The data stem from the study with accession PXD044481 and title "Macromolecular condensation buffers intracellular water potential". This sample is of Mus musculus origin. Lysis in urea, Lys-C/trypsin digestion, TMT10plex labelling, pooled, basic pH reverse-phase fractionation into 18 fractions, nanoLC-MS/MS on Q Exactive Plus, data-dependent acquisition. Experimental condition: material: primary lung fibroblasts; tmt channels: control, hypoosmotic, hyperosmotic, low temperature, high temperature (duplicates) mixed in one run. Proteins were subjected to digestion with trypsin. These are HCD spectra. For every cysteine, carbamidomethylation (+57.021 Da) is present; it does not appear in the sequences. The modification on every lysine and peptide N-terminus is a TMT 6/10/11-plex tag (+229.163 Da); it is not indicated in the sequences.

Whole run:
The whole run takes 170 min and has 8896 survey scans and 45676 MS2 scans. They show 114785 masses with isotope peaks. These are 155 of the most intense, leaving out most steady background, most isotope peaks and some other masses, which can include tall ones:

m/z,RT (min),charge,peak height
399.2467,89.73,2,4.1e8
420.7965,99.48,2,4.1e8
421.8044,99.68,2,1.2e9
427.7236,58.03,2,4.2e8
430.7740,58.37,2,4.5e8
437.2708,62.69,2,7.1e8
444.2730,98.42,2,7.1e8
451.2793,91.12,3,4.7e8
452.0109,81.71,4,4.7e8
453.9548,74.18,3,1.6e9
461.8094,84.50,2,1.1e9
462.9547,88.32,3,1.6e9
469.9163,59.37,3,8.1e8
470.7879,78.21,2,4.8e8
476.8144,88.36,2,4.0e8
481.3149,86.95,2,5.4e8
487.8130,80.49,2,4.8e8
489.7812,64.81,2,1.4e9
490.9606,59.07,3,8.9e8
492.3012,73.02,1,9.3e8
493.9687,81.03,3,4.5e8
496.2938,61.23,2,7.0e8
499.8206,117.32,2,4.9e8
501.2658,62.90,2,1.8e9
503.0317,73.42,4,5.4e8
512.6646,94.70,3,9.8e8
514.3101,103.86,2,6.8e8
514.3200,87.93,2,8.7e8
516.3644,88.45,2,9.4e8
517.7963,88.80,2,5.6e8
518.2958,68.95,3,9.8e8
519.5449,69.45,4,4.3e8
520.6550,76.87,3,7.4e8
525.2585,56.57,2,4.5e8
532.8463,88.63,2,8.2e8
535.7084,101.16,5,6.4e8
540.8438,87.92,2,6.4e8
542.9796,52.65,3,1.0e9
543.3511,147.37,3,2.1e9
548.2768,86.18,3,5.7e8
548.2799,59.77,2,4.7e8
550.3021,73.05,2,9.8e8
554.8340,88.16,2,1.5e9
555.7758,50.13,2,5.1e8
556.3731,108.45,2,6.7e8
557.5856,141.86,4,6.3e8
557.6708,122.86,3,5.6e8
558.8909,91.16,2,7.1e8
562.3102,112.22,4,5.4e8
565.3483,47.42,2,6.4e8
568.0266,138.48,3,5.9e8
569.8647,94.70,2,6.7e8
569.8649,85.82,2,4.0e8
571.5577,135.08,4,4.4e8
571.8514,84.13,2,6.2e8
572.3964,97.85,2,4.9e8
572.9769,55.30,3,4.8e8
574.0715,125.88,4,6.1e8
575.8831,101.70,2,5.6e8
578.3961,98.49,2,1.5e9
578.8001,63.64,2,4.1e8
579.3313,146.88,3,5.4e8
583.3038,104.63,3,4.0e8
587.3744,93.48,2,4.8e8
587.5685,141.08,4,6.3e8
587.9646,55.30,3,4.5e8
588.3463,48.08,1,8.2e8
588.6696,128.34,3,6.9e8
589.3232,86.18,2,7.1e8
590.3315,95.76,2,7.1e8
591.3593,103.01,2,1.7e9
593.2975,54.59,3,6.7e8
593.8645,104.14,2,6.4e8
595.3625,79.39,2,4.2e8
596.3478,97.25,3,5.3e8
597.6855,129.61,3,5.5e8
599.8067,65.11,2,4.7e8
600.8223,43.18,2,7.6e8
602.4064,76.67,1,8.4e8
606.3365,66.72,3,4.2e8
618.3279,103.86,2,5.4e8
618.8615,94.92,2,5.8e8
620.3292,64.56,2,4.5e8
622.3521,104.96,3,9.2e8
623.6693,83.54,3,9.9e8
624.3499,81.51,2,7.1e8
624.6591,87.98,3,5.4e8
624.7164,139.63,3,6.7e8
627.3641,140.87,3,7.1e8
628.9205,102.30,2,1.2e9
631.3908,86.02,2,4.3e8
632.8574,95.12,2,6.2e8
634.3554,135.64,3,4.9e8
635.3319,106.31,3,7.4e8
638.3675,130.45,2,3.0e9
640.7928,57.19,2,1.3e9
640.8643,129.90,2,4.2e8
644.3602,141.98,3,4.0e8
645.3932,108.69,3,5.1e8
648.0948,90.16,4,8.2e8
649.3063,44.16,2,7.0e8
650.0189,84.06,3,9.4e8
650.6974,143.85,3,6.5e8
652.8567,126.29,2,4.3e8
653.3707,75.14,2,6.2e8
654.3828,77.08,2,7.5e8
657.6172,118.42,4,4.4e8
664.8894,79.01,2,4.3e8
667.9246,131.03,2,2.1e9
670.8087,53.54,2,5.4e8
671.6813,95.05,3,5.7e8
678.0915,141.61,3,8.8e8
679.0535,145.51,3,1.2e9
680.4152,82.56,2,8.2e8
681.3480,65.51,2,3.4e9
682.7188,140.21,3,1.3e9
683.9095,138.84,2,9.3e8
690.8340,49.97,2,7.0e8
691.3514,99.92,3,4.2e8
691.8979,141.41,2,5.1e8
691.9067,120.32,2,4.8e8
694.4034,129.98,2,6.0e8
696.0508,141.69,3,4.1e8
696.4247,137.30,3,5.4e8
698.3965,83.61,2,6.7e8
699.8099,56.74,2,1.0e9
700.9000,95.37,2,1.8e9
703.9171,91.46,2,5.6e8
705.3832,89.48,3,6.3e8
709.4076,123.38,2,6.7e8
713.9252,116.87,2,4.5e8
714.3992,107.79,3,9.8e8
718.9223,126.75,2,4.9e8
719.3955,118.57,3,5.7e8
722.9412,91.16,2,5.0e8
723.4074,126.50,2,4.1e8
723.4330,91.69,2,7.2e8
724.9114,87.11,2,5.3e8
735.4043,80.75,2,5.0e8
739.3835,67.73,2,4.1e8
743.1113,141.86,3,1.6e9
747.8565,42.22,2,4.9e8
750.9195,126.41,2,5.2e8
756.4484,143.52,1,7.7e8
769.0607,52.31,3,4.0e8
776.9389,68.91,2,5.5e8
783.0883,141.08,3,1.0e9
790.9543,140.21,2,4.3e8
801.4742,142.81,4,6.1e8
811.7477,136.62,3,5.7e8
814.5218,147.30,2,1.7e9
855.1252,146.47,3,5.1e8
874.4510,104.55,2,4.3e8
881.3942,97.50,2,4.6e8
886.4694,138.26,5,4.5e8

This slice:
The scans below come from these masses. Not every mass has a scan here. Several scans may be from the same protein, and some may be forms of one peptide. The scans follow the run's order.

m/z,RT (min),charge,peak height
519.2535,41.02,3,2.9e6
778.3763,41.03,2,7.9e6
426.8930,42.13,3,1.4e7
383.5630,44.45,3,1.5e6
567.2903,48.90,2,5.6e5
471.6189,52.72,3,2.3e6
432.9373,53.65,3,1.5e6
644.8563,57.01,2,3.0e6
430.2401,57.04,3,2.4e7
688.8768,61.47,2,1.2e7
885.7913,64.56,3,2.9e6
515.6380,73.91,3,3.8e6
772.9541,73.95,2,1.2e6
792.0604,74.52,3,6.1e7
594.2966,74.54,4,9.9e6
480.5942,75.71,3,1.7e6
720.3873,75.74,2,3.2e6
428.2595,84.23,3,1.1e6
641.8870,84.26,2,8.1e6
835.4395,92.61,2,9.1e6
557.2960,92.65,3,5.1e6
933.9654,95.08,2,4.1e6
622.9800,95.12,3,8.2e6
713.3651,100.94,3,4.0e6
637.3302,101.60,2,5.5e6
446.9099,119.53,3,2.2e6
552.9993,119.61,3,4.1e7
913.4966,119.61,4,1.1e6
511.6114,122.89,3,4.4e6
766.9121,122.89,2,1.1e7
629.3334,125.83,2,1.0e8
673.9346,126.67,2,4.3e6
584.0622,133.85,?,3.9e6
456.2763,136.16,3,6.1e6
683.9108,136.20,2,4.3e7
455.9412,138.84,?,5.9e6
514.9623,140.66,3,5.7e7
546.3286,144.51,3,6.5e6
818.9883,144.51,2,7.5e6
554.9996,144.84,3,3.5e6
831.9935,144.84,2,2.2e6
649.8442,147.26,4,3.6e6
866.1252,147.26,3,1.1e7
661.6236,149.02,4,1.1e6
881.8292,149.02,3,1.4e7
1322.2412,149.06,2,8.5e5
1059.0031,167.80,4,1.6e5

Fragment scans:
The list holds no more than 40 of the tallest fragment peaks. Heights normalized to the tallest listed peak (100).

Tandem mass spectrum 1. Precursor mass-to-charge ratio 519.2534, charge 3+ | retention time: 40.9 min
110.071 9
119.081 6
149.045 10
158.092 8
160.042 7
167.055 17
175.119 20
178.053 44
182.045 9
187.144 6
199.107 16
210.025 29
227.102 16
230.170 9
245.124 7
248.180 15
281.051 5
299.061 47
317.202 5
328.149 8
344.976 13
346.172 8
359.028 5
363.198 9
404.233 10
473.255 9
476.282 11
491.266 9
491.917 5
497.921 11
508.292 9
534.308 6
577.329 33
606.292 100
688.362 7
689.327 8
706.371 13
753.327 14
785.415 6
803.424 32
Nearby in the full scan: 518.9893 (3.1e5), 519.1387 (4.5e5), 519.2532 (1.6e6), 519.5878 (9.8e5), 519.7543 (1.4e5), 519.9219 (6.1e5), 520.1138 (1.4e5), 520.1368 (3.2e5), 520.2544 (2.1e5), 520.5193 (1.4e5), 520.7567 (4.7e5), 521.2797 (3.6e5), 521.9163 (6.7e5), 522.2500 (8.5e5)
Likeliest peptide: SSSDM[+15.9949]PETITSR, 99%
Fragment ions: 606.29 b4 | 577.33 y5 | 803.42 y7 | 175.12 y1 | 199.11 PE-CO internal | 227.10 PE internal | 753.33 b5 | 706.37 y6 | 476.28 y4 | 497.92 precursor-CH4SO 3+ | 404.23 b2 | 363.20 y3 | 491.27 b3 | 473.26 b3-H2O | 230.17 intact tag | 328.15 PET internal | 158.09 y1-NH3 | 346.17 y3-NH3 | 689.33 b5-CH4SO | 688.36 y6-H2O | 245.12 y2-NH3 | 785.42 y7-H2O | 317.20 b1

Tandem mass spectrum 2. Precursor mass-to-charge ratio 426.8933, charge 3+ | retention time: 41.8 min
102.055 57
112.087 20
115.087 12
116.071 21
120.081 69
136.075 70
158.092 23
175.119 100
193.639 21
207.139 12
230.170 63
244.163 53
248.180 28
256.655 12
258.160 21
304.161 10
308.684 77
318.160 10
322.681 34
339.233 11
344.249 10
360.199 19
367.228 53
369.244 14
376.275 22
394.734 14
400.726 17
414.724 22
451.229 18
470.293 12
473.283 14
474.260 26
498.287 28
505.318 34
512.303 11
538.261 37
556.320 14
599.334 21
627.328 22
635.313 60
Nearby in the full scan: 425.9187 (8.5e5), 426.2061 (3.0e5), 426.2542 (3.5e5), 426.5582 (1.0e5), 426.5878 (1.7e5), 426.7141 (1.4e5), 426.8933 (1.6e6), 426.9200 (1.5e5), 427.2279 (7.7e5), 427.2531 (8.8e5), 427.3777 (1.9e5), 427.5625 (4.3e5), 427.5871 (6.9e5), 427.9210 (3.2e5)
Likeliest peptide: REEPSFER, 99%
Fragment ions: 175.12 y1 | 120.08 Imm-F | 230.17 intact tag | 635.31 y5 | 102.06 Imm-E | 538.26 y4 | 322.68 b3 2+ | 498.29 b2-NH3 | 158.09 y1-NH3 | 627.33 b3-NH3 | 414.72 b5 2+ | 193.64 b1 2+ | 258.16 b2 2+ | 112.09 Imm-R-NH3 | 451.23 y3 | 304.16 y2 | 318.16 y5 2+

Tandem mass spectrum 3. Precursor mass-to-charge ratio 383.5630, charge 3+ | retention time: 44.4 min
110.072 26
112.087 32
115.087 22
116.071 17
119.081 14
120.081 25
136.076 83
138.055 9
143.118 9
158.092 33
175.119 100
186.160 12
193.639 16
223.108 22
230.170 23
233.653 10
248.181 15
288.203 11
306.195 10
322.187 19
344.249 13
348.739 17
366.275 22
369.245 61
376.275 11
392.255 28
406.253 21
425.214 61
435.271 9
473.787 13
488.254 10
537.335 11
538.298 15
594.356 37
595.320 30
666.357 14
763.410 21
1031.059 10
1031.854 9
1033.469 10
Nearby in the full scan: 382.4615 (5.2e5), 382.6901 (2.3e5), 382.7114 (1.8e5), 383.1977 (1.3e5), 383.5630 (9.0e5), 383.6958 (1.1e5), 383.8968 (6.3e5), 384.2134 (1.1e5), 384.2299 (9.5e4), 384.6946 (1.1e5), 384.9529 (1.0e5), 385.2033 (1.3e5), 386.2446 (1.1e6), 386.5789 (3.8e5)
Likeliest peptide: RPAGISYR, 99%
Fragment ions: 175.12 y1 | 136.08 Imm-Y | 425.21 y3 | 594.36 b4-NH3 | 158.09 y1-NH3 | 112.09 Imm-R-NH3 | 595.32 y5 | 230.17 intact tag | 763.41 y7 | 406.25 b6 2+ | 193.64 b1 2+ | 538.30 y4 | 666.36 y6 | 537.34 b3-NH3 | 306.20 b4 2+ | 233.65 b2-NH3 2+

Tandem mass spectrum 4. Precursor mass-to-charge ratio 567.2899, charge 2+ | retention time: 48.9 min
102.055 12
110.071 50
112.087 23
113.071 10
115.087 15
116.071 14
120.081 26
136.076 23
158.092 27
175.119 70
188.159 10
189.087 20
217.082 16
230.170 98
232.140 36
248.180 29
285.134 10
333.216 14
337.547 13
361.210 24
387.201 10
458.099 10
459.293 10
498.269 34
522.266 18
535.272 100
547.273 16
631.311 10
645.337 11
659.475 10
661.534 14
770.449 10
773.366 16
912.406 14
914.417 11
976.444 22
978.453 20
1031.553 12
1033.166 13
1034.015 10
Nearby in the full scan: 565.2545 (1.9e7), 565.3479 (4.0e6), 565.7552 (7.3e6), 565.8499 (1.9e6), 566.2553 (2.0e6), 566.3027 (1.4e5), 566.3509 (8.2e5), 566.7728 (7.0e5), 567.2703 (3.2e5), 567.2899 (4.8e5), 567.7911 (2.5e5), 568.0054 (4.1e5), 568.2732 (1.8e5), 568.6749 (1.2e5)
Likeliest peptide: MHFQEGR, 99%
Fragment ions: 230.17 intact tag | 175.12 y1 | 110.07 Imm-H | 232.14 y2 | 498.27 b2 | 158.09 y1-NH3 | 120.08 Imm-F | 361.21 b1 | 112.09 Imm-R-NH3 | 773.37 y6 | 333.22 a1 | 102.06 Imm-E | 645.34 b3 | 387.20 b4 2+

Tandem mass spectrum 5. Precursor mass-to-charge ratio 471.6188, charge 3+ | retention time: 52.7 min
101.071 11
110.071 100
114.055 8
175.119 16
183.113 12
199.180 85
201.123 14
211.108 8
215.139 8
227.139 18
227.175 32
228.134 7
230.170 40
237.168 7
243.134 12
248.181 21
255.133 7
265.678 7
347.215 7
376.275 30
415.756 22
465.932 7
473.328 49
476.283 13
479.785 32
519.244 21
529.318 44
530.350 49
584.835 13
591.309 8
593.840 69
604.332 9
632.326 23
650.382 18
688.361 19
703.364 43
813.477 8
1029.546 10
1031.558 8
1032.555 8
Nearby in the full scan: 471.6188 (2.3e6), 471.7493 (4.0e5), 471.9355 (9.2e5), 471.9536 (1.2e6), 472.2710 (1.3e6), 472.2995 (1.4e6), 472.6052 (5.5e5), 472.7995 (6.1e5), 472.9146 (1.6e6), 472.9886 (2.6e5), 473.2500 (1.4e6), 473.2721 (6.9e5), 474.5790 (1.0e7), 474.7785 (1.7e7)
Likeliest peptide: no peptide assigned

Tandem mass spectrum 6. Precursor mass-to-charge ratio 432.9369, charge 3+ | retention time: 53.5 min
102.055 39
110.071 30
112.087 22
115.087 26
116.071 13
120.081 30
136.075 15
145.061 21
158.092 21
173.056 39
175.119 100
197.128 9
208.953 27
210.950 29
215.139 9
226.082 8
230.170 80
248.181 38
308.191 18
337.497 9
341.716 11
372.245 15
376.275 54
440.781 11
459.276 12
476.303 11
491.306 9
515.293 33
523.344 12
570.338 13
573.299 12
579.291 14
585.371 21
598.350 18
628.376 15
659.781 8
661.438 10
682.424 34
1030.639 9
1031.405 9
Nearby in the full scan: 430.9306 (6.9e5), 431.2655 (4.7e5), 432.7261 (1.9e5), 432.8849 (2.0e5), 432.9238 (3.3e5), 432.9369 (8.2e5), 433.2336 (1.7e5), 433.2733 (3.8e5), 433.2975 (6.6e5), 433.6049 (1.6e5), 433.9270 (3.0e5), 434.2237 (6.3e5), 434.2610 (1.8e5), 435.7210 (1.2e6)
Likeliest peptide: AASRPPVTLR, 99%
Fragment ions: 175.12 y1 | 230.17 intact tag | 682.42 y6 | 112.09 Imm-R-NH3 | 158.09 y1-NH3 | 585.37 y5 | 598.35 b4-NH3 | 308.19 b4 2+ | 372.25 b2 | 459.28 b3 | 341.72 y6 2+

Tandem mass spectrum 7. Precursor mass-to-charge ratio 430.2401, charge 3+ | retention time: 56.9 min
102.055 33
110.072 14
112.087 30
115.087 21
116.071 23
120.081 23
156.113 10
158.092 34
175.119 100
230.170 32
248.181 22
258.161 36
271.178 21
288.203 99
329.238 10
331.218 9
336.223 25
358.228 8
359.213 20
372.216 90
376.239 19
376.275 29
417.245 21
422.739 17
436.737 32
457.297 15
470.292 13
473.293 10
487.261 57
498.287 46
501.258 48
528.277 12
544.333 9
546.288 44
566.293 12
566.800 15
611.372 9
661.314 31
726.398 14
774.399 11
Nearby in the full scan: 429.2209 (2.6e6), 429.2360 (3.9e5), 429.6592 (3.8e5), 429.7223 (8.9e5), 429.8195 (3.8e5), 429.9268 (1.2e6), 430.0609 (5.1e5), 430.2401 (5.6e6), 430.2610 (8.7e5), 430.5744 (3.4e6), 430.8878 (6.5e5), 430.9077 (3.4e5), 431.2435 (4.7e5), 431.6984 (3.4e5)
Likeliest peptide: ERLDEELR, 99%
Fragment ions: 175.12 y1 | 288.20 y2 | 372.22 b4 2+ | 501.26 b6 2+ | 498.29 b2-NH3 | 546.29 y4 | 258.16 b2 2+ | 158.09 y1-NH3 | 102.06 Imm-E | 230.17 intact tag | 436.74 b5 2+ | 661.31 y5 | 112.09 Imm-R-NH3 | 417.25 y3 | 271.18 y2-NH3 | 359.21 b1 | 726.40 b4-NH3 | 528.28 y4-H2O | 774.40 y6 | 331.22 a1 | 611.37 b3-NH3

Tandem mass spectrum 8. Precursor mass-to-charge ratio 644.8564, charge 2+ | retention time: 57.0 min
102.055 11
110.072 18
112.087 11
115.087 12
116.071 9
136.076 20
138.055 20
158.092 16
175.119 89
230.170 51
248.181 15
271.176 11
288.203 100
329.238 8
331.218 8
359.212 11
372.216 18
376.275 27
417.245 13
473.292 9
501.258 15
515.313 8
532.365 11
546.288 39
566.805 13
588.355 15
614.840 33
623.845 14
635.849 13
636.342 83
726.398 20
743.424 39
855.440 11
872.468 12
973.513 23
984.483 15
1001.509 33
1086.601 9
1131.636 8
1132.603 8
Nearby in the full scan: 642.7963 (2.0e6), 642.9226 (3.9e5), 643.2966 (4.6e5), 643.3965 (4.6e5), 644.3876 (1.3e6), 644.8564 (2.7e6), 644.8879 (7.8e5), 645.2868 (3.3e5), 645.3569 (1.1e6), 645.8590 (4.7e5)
The same neutral mass as scan 7, at another charge and at about the same time. The peaks in common include that scan's b1, b4 2+, b6 2+, y1, y2, y3 and y4.
Likeliest peptide: ERLDEELR, 99%
Fragment ions: 288.20 y2 | 175.12 y1 | 636.34 precursor-NH3 2+ | 230.17 intact tag | 546.29 y4 | 743.42 b4 | 1001.51 b6 | 973.51 a6 | 726.40 b4-NH3 | 372.22 b4 2+ | 158.09 y1-NH3 | 501.26 b6 2+ | 984.48 b6-NH3 | 635.85 precursor-H2O 2+ | 417.25 y3 | 872.47 b5 | 112.09 Imm-R-NH3 | 271.18 y2-NH3 | 102.06 Imm-E | 855.44 b5-NH3 | 359.21 b1 | 331.22 a1 | 515.31 b2

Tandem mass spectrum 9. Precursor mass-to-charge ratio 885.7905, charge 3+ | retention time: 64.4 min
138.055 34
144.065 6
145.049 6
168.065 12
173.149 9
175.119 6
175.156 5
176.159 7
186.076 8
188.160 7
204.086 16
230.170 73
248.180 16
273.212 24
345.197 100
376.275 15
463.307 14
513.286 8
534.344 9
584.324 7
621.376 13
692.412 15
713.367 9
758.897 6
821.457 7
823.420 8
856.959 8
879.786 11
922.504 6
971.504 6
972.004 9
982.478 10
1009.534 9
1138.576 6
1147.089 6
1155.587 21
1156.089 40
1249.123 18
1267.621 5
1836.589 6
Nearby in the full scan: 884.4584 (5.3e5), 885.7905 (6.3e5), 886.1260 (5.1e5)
Likeliest peptide: DPAAETESKEESTEASASK with an M+1 precursor, 99%
Fragment ions: 345.20 b1 | 230.17 intact tag | 1156.09 y18 2+ M+1 | 1155.59 y18 2+ | 376.28 y1 | 692.41 y5 | 463.31 y2 | 621.38 y4 | 879.79 precursor-NH3 3+ | 1009.53 y8 | 713.37 b5 | 534.34 y3 | 972.00 y14 2+ M+1 | 513.29 b3 | 823.42 b11 2+ | 821.46 y6 | 584.32 b4 | 922.50 y7 | 1138.58 y9 | 758.90 b10 2+ | 971.50 y14 2+ | 1267.62 y10

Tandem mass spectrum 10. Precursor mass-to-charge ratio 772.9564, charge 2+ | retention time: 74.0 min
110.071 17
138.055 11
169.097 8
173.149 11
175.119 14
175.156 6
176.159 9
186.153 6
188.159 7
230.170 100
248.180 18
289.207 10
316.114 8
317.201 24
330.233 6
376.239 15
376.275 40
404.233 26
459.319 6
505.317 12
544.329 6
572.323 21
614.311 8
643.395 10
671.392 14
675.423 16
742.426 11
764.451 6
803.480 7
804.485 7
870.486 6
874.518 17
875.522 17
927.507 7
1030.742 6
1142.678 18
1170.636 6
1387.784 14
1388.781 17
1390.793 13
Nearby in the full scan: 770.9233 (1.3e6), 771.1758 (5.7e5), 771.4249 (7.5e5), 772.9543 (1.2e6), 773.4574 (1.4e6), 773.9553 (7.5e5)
Likeliest peptide: SSPAVAQGLEK, 99%
Fragment ions: 230.17 intact tag | 376.28 y1 | 404.23 b2 | 317.20 b1 | 572.32 b4 | 875.52 y6 M+1 | 874.52 y6 | 675.42 y4 | 376.24 a2 | 671.39 b5 | 505.32 y2 | 742.43 b6 | 289.21 a1 | 643.40 a5 | 804.49 y5 M+1 | 927.51 b8 | 803.48 y5 | 544.33 a4 | 870.49 b7

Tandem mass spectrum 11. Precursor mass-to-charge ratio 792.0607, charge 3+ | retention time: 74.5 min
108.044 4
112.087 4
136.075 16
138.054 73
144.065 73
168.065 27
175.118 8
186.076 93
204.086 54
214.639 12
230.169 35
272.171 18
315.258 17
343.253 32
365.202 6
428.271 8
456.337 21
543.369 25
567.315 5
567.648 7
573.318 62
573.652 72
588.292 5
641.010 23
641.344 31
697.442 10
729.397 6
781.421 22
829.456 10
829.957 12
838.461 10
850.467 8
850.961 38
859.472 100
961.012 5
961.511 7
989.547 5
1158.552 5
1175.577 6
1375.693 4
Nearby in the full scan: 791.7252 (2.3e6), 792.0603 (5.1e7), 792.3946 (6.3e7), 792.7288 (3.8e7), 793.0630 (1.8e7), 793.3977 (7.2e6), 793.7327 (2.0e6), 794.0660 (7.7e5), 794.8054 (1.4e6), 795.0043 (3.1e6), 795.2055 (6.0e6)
Likeliest peptide: ILSPGYEATERPR plus O-linked sugar of composition HexNAc1Hex1NeuAc1 (+656.228 Da), site not determined, 90%
Fragment ions: 859.47 Y0 2+ | 186.08 HexNAc-H2O oxonium | 138.05 HexNAc fragment oxonium | 144.07 HexNAc fragment oxonium | 573.65 Y0 3+ M+1 | 573.32 Y0 3+ | 204.09 HexNAc oxonium | 230.17 intact tag | 343.25 b1 | 641.34 Y1 3+ M+1 | 168.07 HexNAc-2H2O oxonium | 543.37 b3 | 641.01 Y1 3+ | 456.34 b2 | 272.17 y2 | 315.26 a1 | 136.08 Imm-Y | 214.64 y3 2+ | 697.44 b5 | 428.27 y3 | 175.12 y1 | 961.51 Y1 2+ M+1 | 729.40 y6 | 1175.58 y10 | 365.20 y6 2+ | 989.55 b7 | 961.01 Y1 2+ | 588.29 y10 2+ | 1158.55 y10-NH3 | 112.09 Imm-R-NH3 | 1375.69 y12

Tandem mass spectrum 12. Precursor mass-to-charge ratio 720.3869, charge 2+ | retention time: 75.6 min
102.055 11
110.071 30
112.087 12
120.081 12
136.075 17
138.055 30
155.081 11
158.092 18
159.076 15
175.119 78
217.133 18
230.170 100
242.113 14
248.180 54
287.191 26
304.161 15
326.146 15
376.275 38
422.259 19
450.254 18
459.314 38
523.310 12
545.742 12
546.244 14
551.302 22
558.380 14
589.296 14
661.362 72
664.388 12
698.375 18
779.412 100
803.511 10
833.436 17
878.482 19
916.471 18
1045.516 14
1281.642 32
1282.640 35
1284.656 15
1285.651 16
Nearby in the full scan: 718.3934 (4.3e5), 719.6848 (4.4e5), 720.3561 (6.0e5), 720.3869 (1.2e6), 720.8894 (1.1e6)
Likeliest peptide: GYTLDVTTGQR, 99%
Fragment ions: 779.41 b5 | 230.17 intact tag | 175.12 y1 | 661.36 y6 | 287.19 b1 | 551.30 b3 | 422.26 a2 | 878.48 b6 | 158.09 y1-NH3 | 450.25 b2 | 136.08 Imm-Y | 664.39 b4 | 523.31 a3 | 112.09 Imm-R-NH3

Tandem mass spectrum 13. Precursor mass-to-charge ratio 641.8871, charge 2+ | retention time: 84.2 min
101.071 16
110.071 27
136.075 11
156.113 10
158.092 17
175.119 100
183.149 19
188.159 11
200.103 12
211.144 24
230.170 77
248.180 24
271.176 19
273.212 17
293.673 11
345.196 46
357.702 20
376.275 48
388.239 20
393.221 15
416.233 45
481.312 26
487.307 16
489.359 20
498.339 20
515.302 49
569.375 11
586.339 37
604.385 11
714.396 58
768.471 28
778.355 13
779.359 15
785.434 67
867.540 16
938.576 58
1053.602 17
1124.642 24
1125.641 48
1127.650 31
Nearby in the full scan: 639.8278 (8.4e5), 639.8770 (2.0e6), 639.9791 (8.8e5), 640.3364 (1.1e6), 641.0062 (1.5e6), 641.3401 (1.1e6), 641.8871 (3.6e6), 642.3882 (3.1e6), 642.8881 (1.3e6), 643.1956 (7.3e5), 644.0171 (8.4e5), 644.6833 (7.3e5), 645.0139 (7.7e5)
Likeliest peptide: DAVAQAPLLR, 99%
Fragment ions: 175.12 y1 | 230.17 intact tag | 785.43 b6 | 714.40 b5 | 938.58 y9 | 515.30 b3 | 345.20 b1 | 416.23 b2 | 586.34 b4 | 768.47 y7 | 481.31 y4-NH3 | 211.14 PL internal | 498.34 y4 | 388.24 a2 | 183.15 PL-CO internal | 271.18 y2-NH3 | 158.09 y1-NH3 | 867.54 y8 | 101.07 Imm-Q | 487.31 a3 | 200.10 AQ internal | 569.38 y5

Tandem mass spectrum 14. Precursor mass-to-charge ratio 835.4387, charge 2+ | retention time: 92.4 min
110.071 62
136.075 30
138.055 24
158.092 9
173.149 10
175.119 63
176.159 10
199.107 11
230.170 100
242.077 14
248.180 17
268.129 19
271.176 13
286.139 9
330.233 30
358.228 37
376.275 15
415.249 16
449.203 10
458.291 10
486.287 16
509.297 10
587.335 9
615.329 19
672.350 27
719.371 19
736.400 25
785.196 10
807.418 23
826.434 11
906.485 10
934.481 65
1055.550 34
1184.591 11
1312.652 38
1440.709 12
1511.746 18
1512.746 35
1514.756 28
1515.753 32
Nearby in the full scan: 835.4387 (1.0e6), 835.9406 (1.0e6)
Likeliest peptide: QGAEGYVPTSYLR, 99%
Fragment ions: 230.17 intact tag | 934.48 b7 | 175.12 y1 | 1312.65 y12 | 358.23 b1 | 1055.55 y9 | 136.08 Imm-Y | 330.23 a1 | 672.35 b5 | 736.40 y6 | 268.13 PTS-H2O internal | 615.33 b4 | 719.37 y6-NH3 | 486.29 b3 | 415.25 b2 | 271.18 y2-NH3 | 1184.59 y10 | 199.11 PT internal | 826.43 precursor-H2O 2+ | 458.29 a3 | 449.20 EGYV internal | 906.49 a7 | 158.09 y1-NH3 | 587.34 a4 | 286.14 PTS internal

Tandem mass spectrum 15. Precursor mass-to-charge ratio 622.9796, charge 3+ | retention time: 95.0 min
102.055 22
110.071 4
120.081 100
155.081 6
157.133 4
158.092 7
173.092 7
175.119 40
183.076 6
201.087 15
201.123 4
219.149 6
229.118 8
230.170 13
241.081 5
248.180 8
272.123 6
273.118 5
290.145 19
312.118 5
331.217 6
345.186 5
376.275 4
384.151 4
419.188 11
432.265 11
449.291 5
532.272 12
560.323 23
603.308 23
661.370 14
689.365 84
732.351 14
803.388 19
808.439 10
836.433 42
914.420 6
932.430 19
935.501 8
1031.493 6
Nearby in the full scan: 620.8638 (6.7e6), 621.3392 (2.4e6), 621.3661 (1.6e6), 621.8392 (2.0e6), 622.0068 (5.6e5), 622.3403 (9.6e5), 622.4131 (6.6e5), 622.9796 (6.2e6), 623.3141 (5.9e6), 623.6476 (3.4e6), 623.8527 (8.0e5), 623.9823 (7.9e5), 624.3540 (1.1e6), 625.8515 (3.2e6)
Likeliest peptide: TTQEFVEAEAIEDR, 99%
Fragment ions: 120.08 Imm-F | 689.37 b4 | 836.43 b5 | 175.12 y1 | 560.32 b3 | 603.31 y5 | 102.06 Imm-E | 290.15 y2 | 803.39 y7 | 932.43 y8 | 201.09 EA internal | 661.37 a4 | 732.35 y6 | 230.17 intact tag | 532.27 y4 | 419.19 y3 | 432.27 b2 | 808.44 a5 | 229.12 VE internal | 935.50 b6 | 173.09 EA-CO internal | 158.09 y1-NH3 | 183.08 EA-H2O internal | 272.12 AEA internal | 331.22 b1 | 914.42 y8-H2O | 1031.49 y9 | 273.12 y2-NH3 | 201.12 VE-CO internal

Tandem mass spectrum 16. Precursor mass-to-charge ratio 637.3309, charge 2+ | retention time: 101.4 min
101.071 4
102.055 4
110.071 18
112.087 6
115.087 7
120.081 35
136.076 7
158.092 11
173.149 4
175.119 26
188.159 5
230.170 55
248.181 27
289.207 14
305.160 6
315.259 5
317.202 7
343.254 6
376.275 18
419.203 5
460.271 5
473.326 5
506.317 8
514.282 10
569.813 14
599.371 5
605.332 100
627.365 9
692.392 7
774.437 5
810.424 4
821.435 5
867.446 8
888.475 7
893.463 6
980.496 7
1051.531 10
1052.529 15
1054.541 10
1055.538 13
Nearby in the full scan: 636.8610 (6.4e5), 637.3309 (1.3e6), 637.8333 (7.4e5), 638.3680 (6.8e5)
Likeliest peptide: SM[+15.9949]NIFGGFR, 90%
Fragment ions: 605.33 precursor-CH4SO 2+ | 230.17 intact tag | 120.08 Imm-F | 175.12 y1 | 289.21 a1 | 158.09 y1-NH3 | 514.28 b3-CH4SO | 627.37 b4-CH4SO | 317.20 b1 | 888.48 b7-CH4SO | 305.16 y2-NH3 | 112.09 Imm-R-NH3 | 893.46 y8-CH4SO | 419.20 y4-NH3 | 774.44 b5-CH4SO | 810.42 y7

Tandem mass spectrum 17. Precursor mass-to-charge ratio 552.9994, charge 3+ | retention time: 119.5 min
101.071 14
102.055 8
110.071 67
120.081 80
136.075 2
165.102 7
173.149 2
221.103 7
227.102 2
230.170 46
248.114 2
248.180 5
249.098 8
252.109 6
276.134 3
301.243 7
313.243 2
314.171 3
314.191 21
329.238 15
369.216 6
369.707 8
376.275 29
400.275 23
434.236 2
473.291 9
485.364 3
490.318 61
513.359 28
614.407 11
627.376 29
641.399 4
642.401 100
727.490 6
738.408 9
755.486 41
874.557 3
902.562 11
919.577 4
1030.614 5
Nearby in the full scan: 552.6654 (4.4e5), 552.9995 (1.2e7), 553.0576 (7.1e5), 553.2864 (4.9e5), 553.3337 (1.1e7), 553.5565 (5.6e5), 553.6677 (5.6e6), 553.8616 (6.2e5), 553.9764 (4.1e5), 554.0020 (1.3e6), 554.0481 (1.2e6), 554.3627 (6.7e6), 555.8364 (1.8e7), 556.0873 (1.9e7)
Likeliest peptide: VALEIFQHNK, 99%
Fragment ions: 642.40 b4 | 120.08 Imm-F | 110.07 Imm-H | 490.32 y2 | 230.17 intact tag | 755.49 b5 | 627.38 y3 | 376.28 y1 | 513.36 b3 | 400.28 b2 | 314.19 y3 2+ | 329.24 b1 | 101.07 Imm-Q | 614.41 a4 | 473.29 y2-NH3 | 738.41 y4-NH3 | 102.06 Imm-E | 369.71 y4-NH3 2+ | 301.24 a1 | 252.11 HN internal | 727.49 a5 | 1030.61 b7 | 276.13 FQ internal | 485.36 a3 | 314.17 ALE internal

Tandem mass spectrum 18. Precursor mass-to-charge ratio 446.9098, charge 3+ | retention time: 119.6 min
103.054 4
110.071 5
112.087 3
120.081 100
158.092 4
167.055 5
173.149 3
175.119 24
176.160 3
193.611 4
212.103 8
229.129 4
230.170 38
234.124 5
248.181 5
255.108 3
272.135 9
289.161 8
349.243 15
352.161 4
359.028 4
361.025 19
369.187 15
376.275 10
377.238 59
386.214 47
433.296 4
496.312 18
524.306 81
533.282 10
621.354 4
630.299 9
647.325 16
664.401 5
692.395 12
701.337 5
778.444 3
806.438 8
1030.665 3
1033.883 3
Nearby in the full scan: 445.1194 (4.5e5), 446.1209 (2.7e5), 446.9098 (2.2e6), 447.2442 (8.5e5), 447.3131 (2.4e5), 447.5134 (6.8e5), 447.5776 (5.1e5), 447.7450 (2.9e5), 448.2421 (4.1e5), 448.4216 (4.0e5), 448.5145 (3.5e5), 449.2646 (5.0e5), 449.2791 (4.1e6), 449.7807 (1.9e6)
Likeliest peptide: FFPANFPNR, 99%
Fragment ions: 120.08 Imm-F | 524.31 b2 | 377.24 b1 | 386.21 y3 | 230.17 intact tag | 175.12 y1 | 496.31 a2 | 647.33 y5 | 369.19 y3-NH3 | 349.24 a1 | 692.40 b4 | 533.28 y4 | 272.14 y2-NH3 | 630.30 y5-NH3 | 289.16 y2 | 806.44 b5 | 212.10 PN internal | 701.34 y6-NH3 | 664.40 a4 | 621.35 b3 | 193.61 y3 2+ | 158.09 y1-NH3 | 112.09 Imm-R-NH3 | 778.44 a5

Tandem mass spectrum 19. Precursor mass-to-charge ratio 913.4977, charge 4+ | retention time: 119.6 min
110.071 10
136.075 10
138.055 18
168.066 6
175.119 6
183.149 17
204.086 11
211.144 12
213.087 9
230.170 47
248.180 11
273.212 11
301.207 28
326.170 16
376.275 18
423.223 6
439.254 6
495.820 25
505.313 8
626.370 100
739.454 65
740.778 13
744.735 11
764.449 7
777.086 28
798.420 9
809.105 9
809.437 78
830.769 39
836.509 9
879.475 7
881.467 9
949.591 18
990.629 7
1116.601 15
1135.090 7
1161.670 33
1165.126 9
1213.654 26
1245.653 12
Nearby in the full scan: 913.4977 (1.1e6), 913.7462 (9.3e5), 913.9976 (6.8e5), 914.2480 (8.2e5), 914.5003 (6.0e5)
Likeliest peptide: APLDIPIPDPPPKDDEM[+15.9949]ETDKQEK, 90%
Fragment ions: 626.37 b4 | 739.45 b5 | 230.17 intact tag | 830.77 y15 3+ | 1161.67 b9 | 301.21 b1 | 1213.65 y15-CH4SO 2+ | 495.82 y4 2+ | 376.28 y1 | 949.59 b7 | 183.15 PL-CO internal | 326.17 PLD internal | 211.14 PL internal | 1245.65 y15 2+ | 273.21 a1 | 213.09 PD internal | 798.42 y14 3+ | 836.51 b6 | 505.31 y2 | 879.48 PPPKDD internal | 990.63 y4 | 764.45 PPPKD internal | 423.22 PIPD internal | 439.25 PLDI internal

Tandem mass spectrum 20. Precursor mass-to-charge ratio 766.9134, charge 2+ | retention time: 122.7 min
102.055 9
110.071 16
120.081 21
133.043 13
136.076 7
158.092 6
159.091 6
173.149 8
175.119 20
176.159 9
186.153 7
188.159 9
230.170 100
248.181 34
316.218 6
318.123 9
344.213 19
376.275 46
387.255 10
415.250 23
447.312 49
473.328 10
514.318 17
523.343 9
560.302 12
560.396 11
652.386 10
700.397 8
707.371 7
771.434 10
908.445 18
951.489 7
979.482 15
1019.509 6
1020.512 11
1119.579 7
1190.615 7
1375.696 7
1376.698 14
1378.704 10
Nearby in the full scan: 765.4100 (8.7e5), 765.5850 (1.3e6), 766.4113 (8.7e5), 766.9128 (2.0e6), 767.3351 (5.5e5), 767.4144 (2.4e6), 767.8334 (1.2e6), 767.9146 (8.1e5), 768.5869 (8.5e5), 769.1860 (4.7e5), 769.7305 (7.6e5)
Likeliest peptide: NAVWALSNLCR, 99%
Fragment ions: 230.17 intact tag | 415.25 b2 | 175.12 y1 | 344.21 b1 | 514.32 b3 | 133.04 Imm-C(cam) | 771.43 b5 | 387.26 a2 | 318.12 y2-NH3 | 700.40 b4 | 159.09 Imm-W | 158.09 y1-NH3 | 1019.51 y8 | 316.22 a1

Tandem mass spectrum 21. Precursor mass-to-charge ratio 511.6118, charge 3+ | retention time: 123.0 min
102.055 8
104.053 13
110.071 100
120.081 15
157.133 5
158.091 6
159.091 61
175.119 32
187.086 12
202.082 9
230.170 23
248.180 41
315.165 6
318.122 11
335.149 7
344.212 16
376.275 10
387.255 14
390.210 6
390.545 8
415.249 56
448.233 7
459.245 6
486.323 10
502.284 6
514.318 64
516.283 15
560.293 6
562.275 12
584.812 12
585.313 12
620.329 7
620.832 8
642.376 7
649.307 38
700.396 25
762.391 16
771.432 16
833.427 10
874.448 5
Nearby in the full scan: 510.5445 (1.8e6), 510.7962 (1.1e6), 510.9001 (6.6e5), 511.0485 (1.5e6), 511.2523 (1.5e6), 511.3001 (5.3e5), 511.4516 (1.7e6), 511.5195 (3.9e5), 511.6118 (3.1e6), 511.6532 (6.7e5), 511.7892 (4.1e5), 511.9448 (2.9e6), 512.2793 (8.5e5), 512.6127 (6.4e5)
The same neutral mass as scan 20, in a different charge state and at about the same time. Recurring here: that scan's b1, b2, b3, b4, b5 and y1.
Likeliest peptide: NAVWALSNLCR, 99%
Fragment ions: 514.32 b3 | 159.09 Imm-W | 415.25 b2 | 649.31 y5 | 175.12 y1 | 700.40 b4 | 230.17 intact tag | 771.43 b5 | 344.21 b1 | 762.39 y6 | 387.26 a2 | 562.28 y4 | 318.12 y2-NH3 | 833.43 y7 | 486.32 a3 | 202.08 SN internal | 335.15 y2 | 448.23 y3 | 315.17 LSN internal | 158.09 y1-NH3

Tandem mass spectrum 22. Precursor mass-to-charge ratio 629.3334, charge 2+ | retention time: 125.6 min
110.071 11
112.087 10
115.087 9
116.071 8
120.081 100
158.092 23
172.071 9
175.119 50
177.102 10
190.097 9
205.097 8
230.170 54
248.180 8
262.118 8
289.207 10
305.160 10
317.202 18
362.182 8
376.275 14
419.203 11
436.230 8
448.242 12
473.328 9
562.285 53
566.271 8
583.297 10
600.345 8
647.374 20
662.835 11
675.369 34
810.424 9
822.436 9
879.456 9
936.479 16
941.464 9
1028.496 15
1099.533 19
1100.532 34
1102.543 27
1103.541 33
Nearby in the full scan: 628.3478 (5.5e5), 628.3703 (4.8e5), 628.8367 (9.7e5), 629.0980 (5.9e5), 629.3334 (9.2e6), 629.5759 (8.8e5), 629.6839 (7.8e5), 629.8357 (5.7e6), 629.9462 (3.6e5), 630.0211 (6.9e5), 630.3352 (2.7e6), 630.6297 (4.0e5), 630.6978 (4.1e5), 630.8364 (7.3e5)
Compared with scan 16, the neutral mass is about 16.00 Da lighter. Shared peaks include that scan's b1, y1 and y7.
Likeliest peptide: SMNIFGGFR, 99%
Fragment ions: 120.08 Imm-F | 230.17 intact tag | 562.29 b3 | 175.12 y1 | 675.37 b4 | 158.09 y1-NH3 | 647.37 a4 | 317.20 b1 | 936.48 b7 | 448.24 b2 | 419.20 y4-NH3 | 305.16 y2-NH3 | 583.30 y5 | 112.09 Imm-R-NH3 | 289.21 a1 | 177.10 FG-CO internal | 822.44 b5 | 879.46 b6 | 941.46 y8 | 810.42 y7 | 566.27 y5-NH3 | 436.23 y4 | 262.12 FGG internal | 205.10 FG internal | 362.18 y3-NH3

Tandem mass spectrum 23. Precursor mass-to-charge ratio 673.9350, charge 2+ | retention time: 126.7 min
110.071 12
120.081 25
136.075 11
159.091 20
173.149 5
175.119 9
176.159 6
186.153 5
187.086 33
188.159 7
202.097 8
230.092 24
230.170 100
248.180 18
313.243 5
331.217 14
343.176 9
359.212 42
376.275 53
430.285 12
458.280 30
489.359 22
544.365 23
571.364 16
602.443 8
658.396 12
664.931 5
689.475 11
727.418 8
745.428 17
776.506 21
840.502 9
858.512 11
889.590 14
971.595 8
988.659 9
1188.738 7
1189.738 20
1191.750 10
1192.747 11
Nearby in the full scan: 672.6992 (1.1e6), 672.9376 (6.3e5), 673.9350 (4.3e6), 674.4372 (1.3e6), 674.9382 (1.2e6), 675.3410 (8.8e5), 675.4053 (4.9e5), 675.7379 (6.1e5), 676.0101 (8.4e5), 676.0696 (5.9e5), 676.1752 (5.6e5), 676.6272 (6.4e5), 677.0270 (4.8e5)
Likeliest peptide: EVLSSILK, 99%
Fragment ions: 230.17 intact tag | 376.28 y1 | 359.21 b1 | 458.28 b2 | 489.36 y2 | 776.51 y5 | 745.43 b5 | 571.36 b3 | 331.22 a1 | 889.59 y6 | 658.40 b4 | 430.29 a2 | 858.51 b6 | 689.48 y4 | 840.50 b6-H2O | 988.66 y7 | 727.42 b5-H2O | 971.60 b7 | 602.44 y3 | 664.93 precursor-H2O 2+

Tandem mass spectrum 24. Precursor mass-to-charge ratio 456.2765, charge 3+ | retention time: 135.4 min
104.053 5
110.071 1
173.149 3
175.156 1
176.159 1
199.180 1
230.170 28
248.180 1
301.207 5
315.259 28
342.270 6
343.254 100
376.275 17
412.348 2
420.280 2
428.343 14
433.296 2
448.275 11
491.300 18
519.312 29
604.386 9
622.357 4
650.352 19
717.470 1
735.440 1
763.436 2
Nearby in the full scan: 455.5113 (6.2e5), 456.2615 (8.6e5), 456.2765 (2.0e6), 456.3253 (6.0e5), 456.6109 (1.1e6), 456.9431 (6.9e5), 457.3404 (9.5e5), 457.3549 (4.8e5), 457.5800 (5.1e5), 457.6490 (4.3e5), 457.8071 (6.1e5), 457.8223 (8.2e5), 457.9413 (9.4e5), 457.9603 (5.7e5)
Likeliest peptide: AFAMIIDK, 99%
Fragment ions: 519.31 b3 | 230.17 intact tag | 650.35 b4 | 491.30 y2 | 376.28 y1 | 448.28 b2 | 604.39 y3 | 301.21 b1 | 104.05 Imm-M | 622.36 a4 | 763.44 b5 | 420.28 a2 | 717.47 y4 | 735.44 a5

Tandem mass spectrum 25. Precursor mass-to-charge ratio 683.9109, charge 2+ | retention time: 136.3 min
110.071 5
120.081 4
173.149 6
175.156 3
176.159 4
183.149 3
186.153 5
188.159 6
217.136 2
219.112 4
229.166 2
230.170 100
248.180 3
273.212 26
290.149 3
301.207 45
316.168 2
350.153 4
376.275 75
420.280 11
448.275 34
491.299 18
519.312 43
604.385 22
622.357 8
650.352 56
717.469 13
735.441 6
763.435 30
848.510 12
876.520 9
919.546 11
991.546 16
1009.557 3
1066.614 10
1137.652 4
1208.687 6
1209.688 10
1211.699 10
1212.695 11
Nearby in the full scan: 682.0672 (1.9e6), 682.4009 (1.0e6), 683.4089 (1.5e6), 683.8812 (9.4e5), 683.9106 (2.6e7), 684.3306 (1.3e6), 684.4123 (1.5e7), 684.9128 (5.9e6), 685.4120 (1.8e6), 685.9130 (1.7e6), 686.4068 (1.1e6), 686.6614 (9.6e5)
Same neutral mass as scan 24, at another charge. Shared peaks include scan 24's b2, b3, b4, b5, y1, y2, y3 and y4.
Likeliest peptide: AFAMIIDK, 99%
Fragment ions: 230.17 intact tag | 376.28 y1 | 650.35 b4 | 301.21 b1 | 519.31 b3 | 448.28 b2 | 763.44 b5 | 273.21 a1 | 604.39 y3 | 491.30 y2 | 991.55 b7 | 717.47 y4 | 848.51 y5 | 420.28 a2 | 919.55 y6 | 1066.61 y7 | 876.52 b6 | 622.36 a4 | 735.44 a5 | 219.11 FA internal | 350.15 FAM internal | 120.08 Imm-F | 316.17 AMI internal

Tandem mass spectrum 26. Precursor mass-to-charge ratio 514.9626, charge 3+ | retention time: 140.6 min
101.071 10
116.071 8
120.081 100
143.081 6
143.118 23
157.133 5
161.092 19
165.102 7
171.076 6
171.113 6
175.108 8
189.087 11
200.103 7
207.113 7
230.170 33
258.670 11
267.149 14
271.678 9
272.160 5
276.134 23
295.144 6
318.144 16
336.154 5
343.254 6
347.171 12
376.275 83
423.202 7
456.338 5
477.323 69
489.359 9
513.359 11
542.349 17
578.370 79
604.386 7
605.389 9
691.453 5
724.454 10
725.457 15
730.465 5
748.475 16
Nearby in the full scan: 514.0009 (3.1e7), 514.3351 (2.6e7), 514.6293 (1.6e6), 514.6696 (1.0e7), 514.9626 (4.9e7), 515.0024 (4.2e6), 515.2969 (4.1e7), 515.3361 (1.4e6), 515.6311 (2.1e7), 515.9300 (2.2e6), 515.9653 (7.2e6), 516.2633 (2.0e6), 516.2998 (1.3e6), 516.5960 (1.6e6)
Likeliest peptide: unidentified

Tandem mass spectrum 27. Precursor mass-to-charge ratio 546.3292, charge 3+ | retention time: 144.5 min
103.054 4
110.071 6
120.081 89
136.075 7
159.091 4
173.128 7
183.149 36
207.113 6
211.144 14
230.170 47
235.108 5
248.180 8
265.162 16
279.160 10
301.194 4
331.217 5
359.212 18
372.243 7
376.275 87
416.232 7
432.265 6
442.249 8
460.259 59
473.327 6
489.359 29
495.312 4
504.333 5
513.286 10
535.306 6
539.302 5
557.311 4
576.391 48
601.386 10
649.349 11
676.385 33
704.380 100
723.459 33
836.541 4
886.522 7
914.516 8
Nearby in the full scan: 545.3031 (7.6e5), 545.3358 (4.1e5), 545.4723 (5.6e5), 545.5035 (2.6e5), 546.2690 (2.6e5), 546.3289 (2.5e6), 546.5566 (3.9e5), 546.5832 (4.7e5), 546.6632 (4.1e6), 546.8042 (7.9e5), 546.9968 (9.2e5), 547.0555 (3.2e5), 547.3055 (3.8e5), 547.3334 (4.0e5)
Likeliest peptide: ETPFPLFSIK, 99%
Fragment ions: 704.38 b4 | 120.08 Imm-F | 376.28 y1 | 460.26 b2 | 576.39 y3 | 230.17 intact tag | 183.15 PL-CO internal | 676.39 a4 | 723.46 y4 | 489.36 y2 | 359.21 b1 | 211.14 PL internal | 914.52 b6 | 442.25 b2-H2O | 886.52 a6 | 432.27 a2 | 207.11 FS-CO internal | 331.22 a1 | 539.30 b3-H2O | 235.11 FS internal | 836.54 y5 | 557.31 b3

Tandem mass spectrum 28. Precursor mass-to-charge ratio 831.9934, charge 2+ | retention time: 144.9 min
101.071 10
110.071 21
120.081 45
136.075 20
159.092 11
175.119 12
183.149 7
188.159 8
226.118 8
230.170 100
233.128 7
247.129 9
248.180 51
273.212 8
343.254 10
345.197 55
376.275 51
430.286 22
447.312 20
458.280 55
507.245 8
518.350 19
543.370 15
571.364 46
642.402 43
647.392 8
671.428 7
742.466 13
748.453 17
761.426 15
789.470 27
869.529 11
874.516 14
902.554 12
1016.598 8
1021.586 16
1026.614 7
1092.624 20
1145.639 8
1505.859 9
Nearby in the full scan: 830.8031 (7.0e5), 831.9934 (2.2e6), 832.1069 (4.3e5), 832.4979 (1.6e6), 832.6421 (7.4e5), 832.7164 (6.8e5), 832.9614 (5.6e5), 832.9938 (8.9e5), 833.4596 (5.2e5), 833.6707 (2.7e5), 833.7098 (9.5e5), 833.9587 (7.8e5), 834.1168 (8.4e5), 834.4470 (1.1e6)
Likeliest peptide: DLIAFLNEAAK, 99%
Fragment ions: 230.17 intact tag | 458.28 b2 | 345.20 b1 | 376.28 y1 | 571.36 b3 | 120.08 Imm-F | 642.40 b4 | 789.47 b5 | 430.29 a2 | 447.31 y2 | 1092.62 y8 | 518.35 y3 | 1021.59 y7 | 543.37 a3 | 874.52 y6 | 902.55 b6 | 1145.64 b8 | 1016.60 b7 | 647.39 y4

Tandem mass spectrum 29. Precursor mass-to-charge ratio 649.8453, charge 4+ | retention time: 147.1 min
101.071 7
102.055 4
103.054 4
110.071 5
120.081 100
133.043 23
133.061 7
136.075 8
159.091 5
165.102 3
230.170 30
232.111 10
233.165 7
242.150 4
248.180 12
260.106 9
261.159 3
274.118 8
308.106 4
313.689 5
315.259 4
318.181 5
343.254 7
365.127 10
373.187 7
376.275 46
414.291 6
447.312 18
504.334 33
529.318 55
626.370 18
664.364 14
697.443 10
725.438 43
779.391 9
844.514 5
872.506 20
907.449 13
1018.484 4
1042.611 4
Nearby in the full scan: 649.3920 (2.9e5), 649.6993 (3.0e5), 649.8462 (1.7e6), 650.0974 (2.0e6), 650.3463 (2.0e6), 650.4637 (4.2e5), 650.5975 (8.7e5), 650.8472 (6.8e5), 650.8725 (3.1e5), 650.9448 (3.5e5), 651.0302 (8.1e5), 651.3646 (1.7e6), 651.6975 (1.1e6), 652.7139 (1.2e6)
Likeliest peptide: LADPVFIGFCVLQGADCGAK, 99%
Fragment ions: 120.08 Imm-F | 529.32 b3 | 376.28 y1 | 725.44 b5 | 504.33 y3 | 230.17 intact tag | 133.04 Imm-C(cam) | 872.51 b6 | 626.37 b4 | 447.31 y2 | 664.36 y4 | 907.45 y7 | 232.11 CV-CO internal | 365.13 GFC internal | 697.44 a5 | 260.11 CV internal | 779.39 y5 | 343.25 b1 | 373.19 CVL internal | 233.17 FI-CO internal | 101.07 Imm-Q | 414.29 b2 | 318.18 FIG internal | 844.51 a6 | 308.11 FC internal | 242.15 LQ internal | 1018.48 y8-NH3 | 315.26 a1 | 1042.61 b8 | 261.16 FI internal

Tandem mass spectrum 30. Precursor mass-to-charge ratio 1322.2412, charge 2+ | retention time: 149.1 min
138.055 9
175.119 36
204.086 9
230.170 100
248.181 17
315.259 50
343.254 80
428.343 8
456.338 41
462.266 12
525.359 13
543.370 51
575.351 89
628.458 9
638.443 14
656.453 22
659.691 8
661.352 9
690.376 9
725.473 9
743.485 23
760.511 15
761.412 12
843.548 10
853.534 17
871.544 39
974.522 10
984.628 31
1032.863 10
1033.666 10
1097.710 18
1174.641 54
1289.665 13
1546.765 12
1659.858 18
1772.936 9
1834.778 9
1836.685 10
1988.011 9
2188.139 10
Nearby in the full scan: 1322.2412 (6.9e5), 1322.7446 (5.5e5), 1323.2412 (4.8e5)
Likeliest peptide: IISLSQLLQEDSLNVADLSSLR, 99%
Fragment ions: 230.17 intact tag | 575.35 y5 | 343.25 b1 | 1174.64 y11 | 543.37 b3 | 315.26 a1 | 456.34 b2 | 871.54 b6 | 175.12 y1 | 984.63 b7 | 743.49 b5 | 656.45 b4 | 1659.86 y15 | 1097.71 b8 | 853.53 b6-H2O | 638.44 b4-H2O | 525.36 b3-H2O | 1289.67 y12 | 462.27 y4 | 1546.77 y14 | 761.41 y7 | 2188.14 y20 | 843.55 a6 | 974.52 y9 | 1772.94 y16 | 1988.01 y18 | 628.46 a4 | 725.47 b5-H2O | 690.38 y6 | 428.34 a2

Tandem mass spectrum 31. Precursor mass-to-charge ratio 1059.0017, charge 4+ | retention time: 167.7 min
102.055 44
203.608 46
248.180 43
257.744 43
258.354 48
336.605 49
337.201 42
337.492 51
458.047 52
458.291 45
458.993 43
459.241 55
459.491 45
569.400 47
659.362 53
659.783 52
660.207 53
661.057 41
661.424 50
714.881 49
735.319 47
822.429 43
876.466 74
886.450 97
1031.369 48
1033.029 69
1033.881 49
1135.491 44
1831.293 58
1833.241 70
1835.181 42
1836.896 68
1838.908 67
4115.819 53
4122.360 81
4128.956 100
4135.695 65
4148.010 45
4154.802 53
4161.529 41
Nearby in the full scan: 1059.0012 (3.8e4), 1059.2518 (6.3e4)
Likeliest peptide: FPQHHPQVIDVDEVEETGVVFSYNTGSQQTCANNR with an M+1 precursor, 55%
Fragment ions: 886.45 b13 2+ | 876.47 b5 | 714.88 b10 2+ | 735.32 y6 | 1135.49 y10 | 102.06 Imm-E

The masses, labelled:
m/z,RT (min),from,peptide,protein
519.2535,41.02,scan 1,SSSDM[+15.9949]PETITSR,Hm13
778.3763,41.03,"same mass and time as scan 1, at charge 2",SSSDM[+15.9949]PETITSR,Hm13
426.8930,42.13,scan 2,REEPSFER,Sltm
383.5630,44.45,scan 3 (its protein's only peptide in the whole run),RPAGISYR,Tpcn1 (rests on one peptide)
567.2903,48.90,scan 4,MHFQEGR,Trip10
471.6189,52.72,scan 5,not assigned,-
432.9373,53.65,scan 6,AASRPPVTLR,Pcbp1 (or a close relative)
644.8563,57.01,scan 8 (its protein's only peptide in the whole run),ERLDEELR,Pam16 (rests on one peptide)
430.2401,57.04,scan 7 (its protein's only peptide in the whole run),ERLDEELR,Pam16 (rests on one peptide)
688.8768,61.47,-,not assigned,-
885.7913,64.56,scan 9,DPAAETESKEESTEASASK with an M+1 precursor,Hm13
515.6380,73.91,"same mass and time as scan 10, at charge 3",SSPAVAQGLEK,Glb1l
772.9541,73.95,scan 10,SSPAVAQGLEK,Glb1l
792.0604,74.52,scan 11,"ILSPGYEATERPR and O-linked sugar of composition HexNAc1Hex1NeuAc1 (+656.228 Da), position not fixed by the fragments",Nid1
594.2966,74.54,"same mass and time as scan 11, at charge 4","ILSPGYEATERPR and O-linked sugar of composition HexNAc1Hex1NeuAc1 (+656.228 Da), position not fixed by the fragments",Nid1
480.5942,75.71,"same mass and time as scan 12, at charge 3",GYTLDVTTGQR,Syncrip
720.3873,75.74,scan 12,GYTLDVTTGQR,Syncrip
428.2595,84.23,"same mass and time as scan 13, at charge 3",DAVAQAPLLR,Phrf1
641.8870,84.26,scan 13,DAVAQAPLLR,Phrf1
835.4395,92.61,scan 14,QGAEGYVPTSYLR,Trip10
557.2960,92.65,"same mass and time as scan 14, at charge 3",QGAEGYVPTSYLR,Trip10
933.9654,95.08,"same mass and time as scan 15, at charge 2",TTQEFVEAEAIEDR,Sltm
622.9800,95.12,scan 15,TTQEFVEAEAIEDR,Sltm
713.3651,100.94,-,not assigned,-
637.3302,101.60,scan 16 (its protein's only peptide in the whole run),SM[+15.9949]NIFGGFR,Slc25a24 (rests on one peptide)
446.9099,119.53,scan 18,FFPANFPNR,Hm13
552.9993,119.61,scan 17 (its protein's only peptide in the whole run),VALEIFQHNK,Mrpl39 (rests on one peptide)
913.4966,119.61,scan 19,APLDIPIPDPPPKDDEM[+15.9949]ETDKQEK,Psme2
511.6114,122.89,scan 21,NAVWALSNLCR,Kpna1 (or a close relative)
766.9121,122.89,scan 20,NAVWALSNLCR,Kpna1 (or a close relative)
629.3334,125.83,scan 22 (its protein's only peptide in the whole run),SMNIFGGFR,Slc25a24 (rests on one peptide)
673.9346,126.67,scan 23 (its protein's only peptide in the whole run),EVLSSILK,Virma (rests on one peptide)
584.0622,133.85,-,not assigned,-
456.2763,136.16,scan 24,AFAMIIDK,Pcbp1 (or a close relative)
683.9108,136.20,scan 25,AFAMIIDK,Pcbp1 (or a close relative)
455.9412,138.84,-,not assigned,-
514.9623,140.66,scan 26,not assigned,-
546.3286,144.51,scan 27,ETPFPLFSIK,Phrf1
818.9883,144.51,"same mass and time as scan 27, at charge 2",ETPFPLFSIK,Phrf1
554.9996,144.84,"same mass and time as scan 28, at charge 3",DLIAFLNEAAK,Glb1l
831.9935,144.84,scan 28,DLIAFLNEAAK,Glb1l
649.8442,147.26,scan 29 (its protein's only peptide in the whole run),LADPVFIGFCVLQGADCGAK,Uap1l1 (rests on one peptide)
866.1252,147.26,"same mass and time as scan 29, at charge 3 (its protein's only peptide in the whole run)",LADPVFIGFCVLQGADCGAK,Uap1l1 (rests on one peptide)
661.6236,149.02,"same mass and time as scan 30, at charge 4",IISLSQLLQEDSLNVADLSSLR,Psme2
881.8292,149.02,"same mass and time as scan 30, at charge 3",IISLSQLLQEDSLNVADLSSLR,Psme2
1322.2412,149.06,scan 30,IISLSQLLQEDSLNVADLSSLR,Psme2
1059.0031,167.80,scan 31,FPQHHPQVIDVDEVEETGVVFSYNTGSQQTCANNR with an M+1 precursor (uncertain),"Nid1, if the peptide is right"

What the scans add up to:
- Scans 1, 9 and 18: 3 peptides of Signal peptide peptidase (Hm13, Q9D8V0). These scans cover residues 62-73, 128-136 and 353-371 of its 378 residues.
- Scans 2 and 15: 2 peptides of SAFB-like transcription modulator (Sltm, Q8CH25). These scans cover residues 150-163 and 808-815 of its 1031 residues.
- Scans 4 and 14: 2 peptides of Cdc42-interacting protein 4 (Trip10, Q8CJ53). These scans cover residues 115-121 and 587-599 of its 603 residues.
- Scans 6, 24 and 25: 2 peptides of Poly(rC)-binding protein 1 (Pcbp1, P60335). These scans cover residues 71-78 and 92-101 of its 356 residues. Each could also come from a close relative.
- Scans 10 and 28: 2 peptides of Beta-galactosidase-1-like protein (Glb1l, Q8VC60). These scans cover residues 97-107 and 277-287 of its 646 residues.
- Scans 13 and 27: 2 peptides of PHD and RING finger domain-containing protein 1 (Phrf1, A6H619). These scans cover residues 811-820 and 1394-1403 of its 1682 residues.
- Scans 19 and 30: 2 peptides of Proteasome activator complex subunit 2 (Psme2, P97372). These scans cover residues 40-85 of its 239 residues.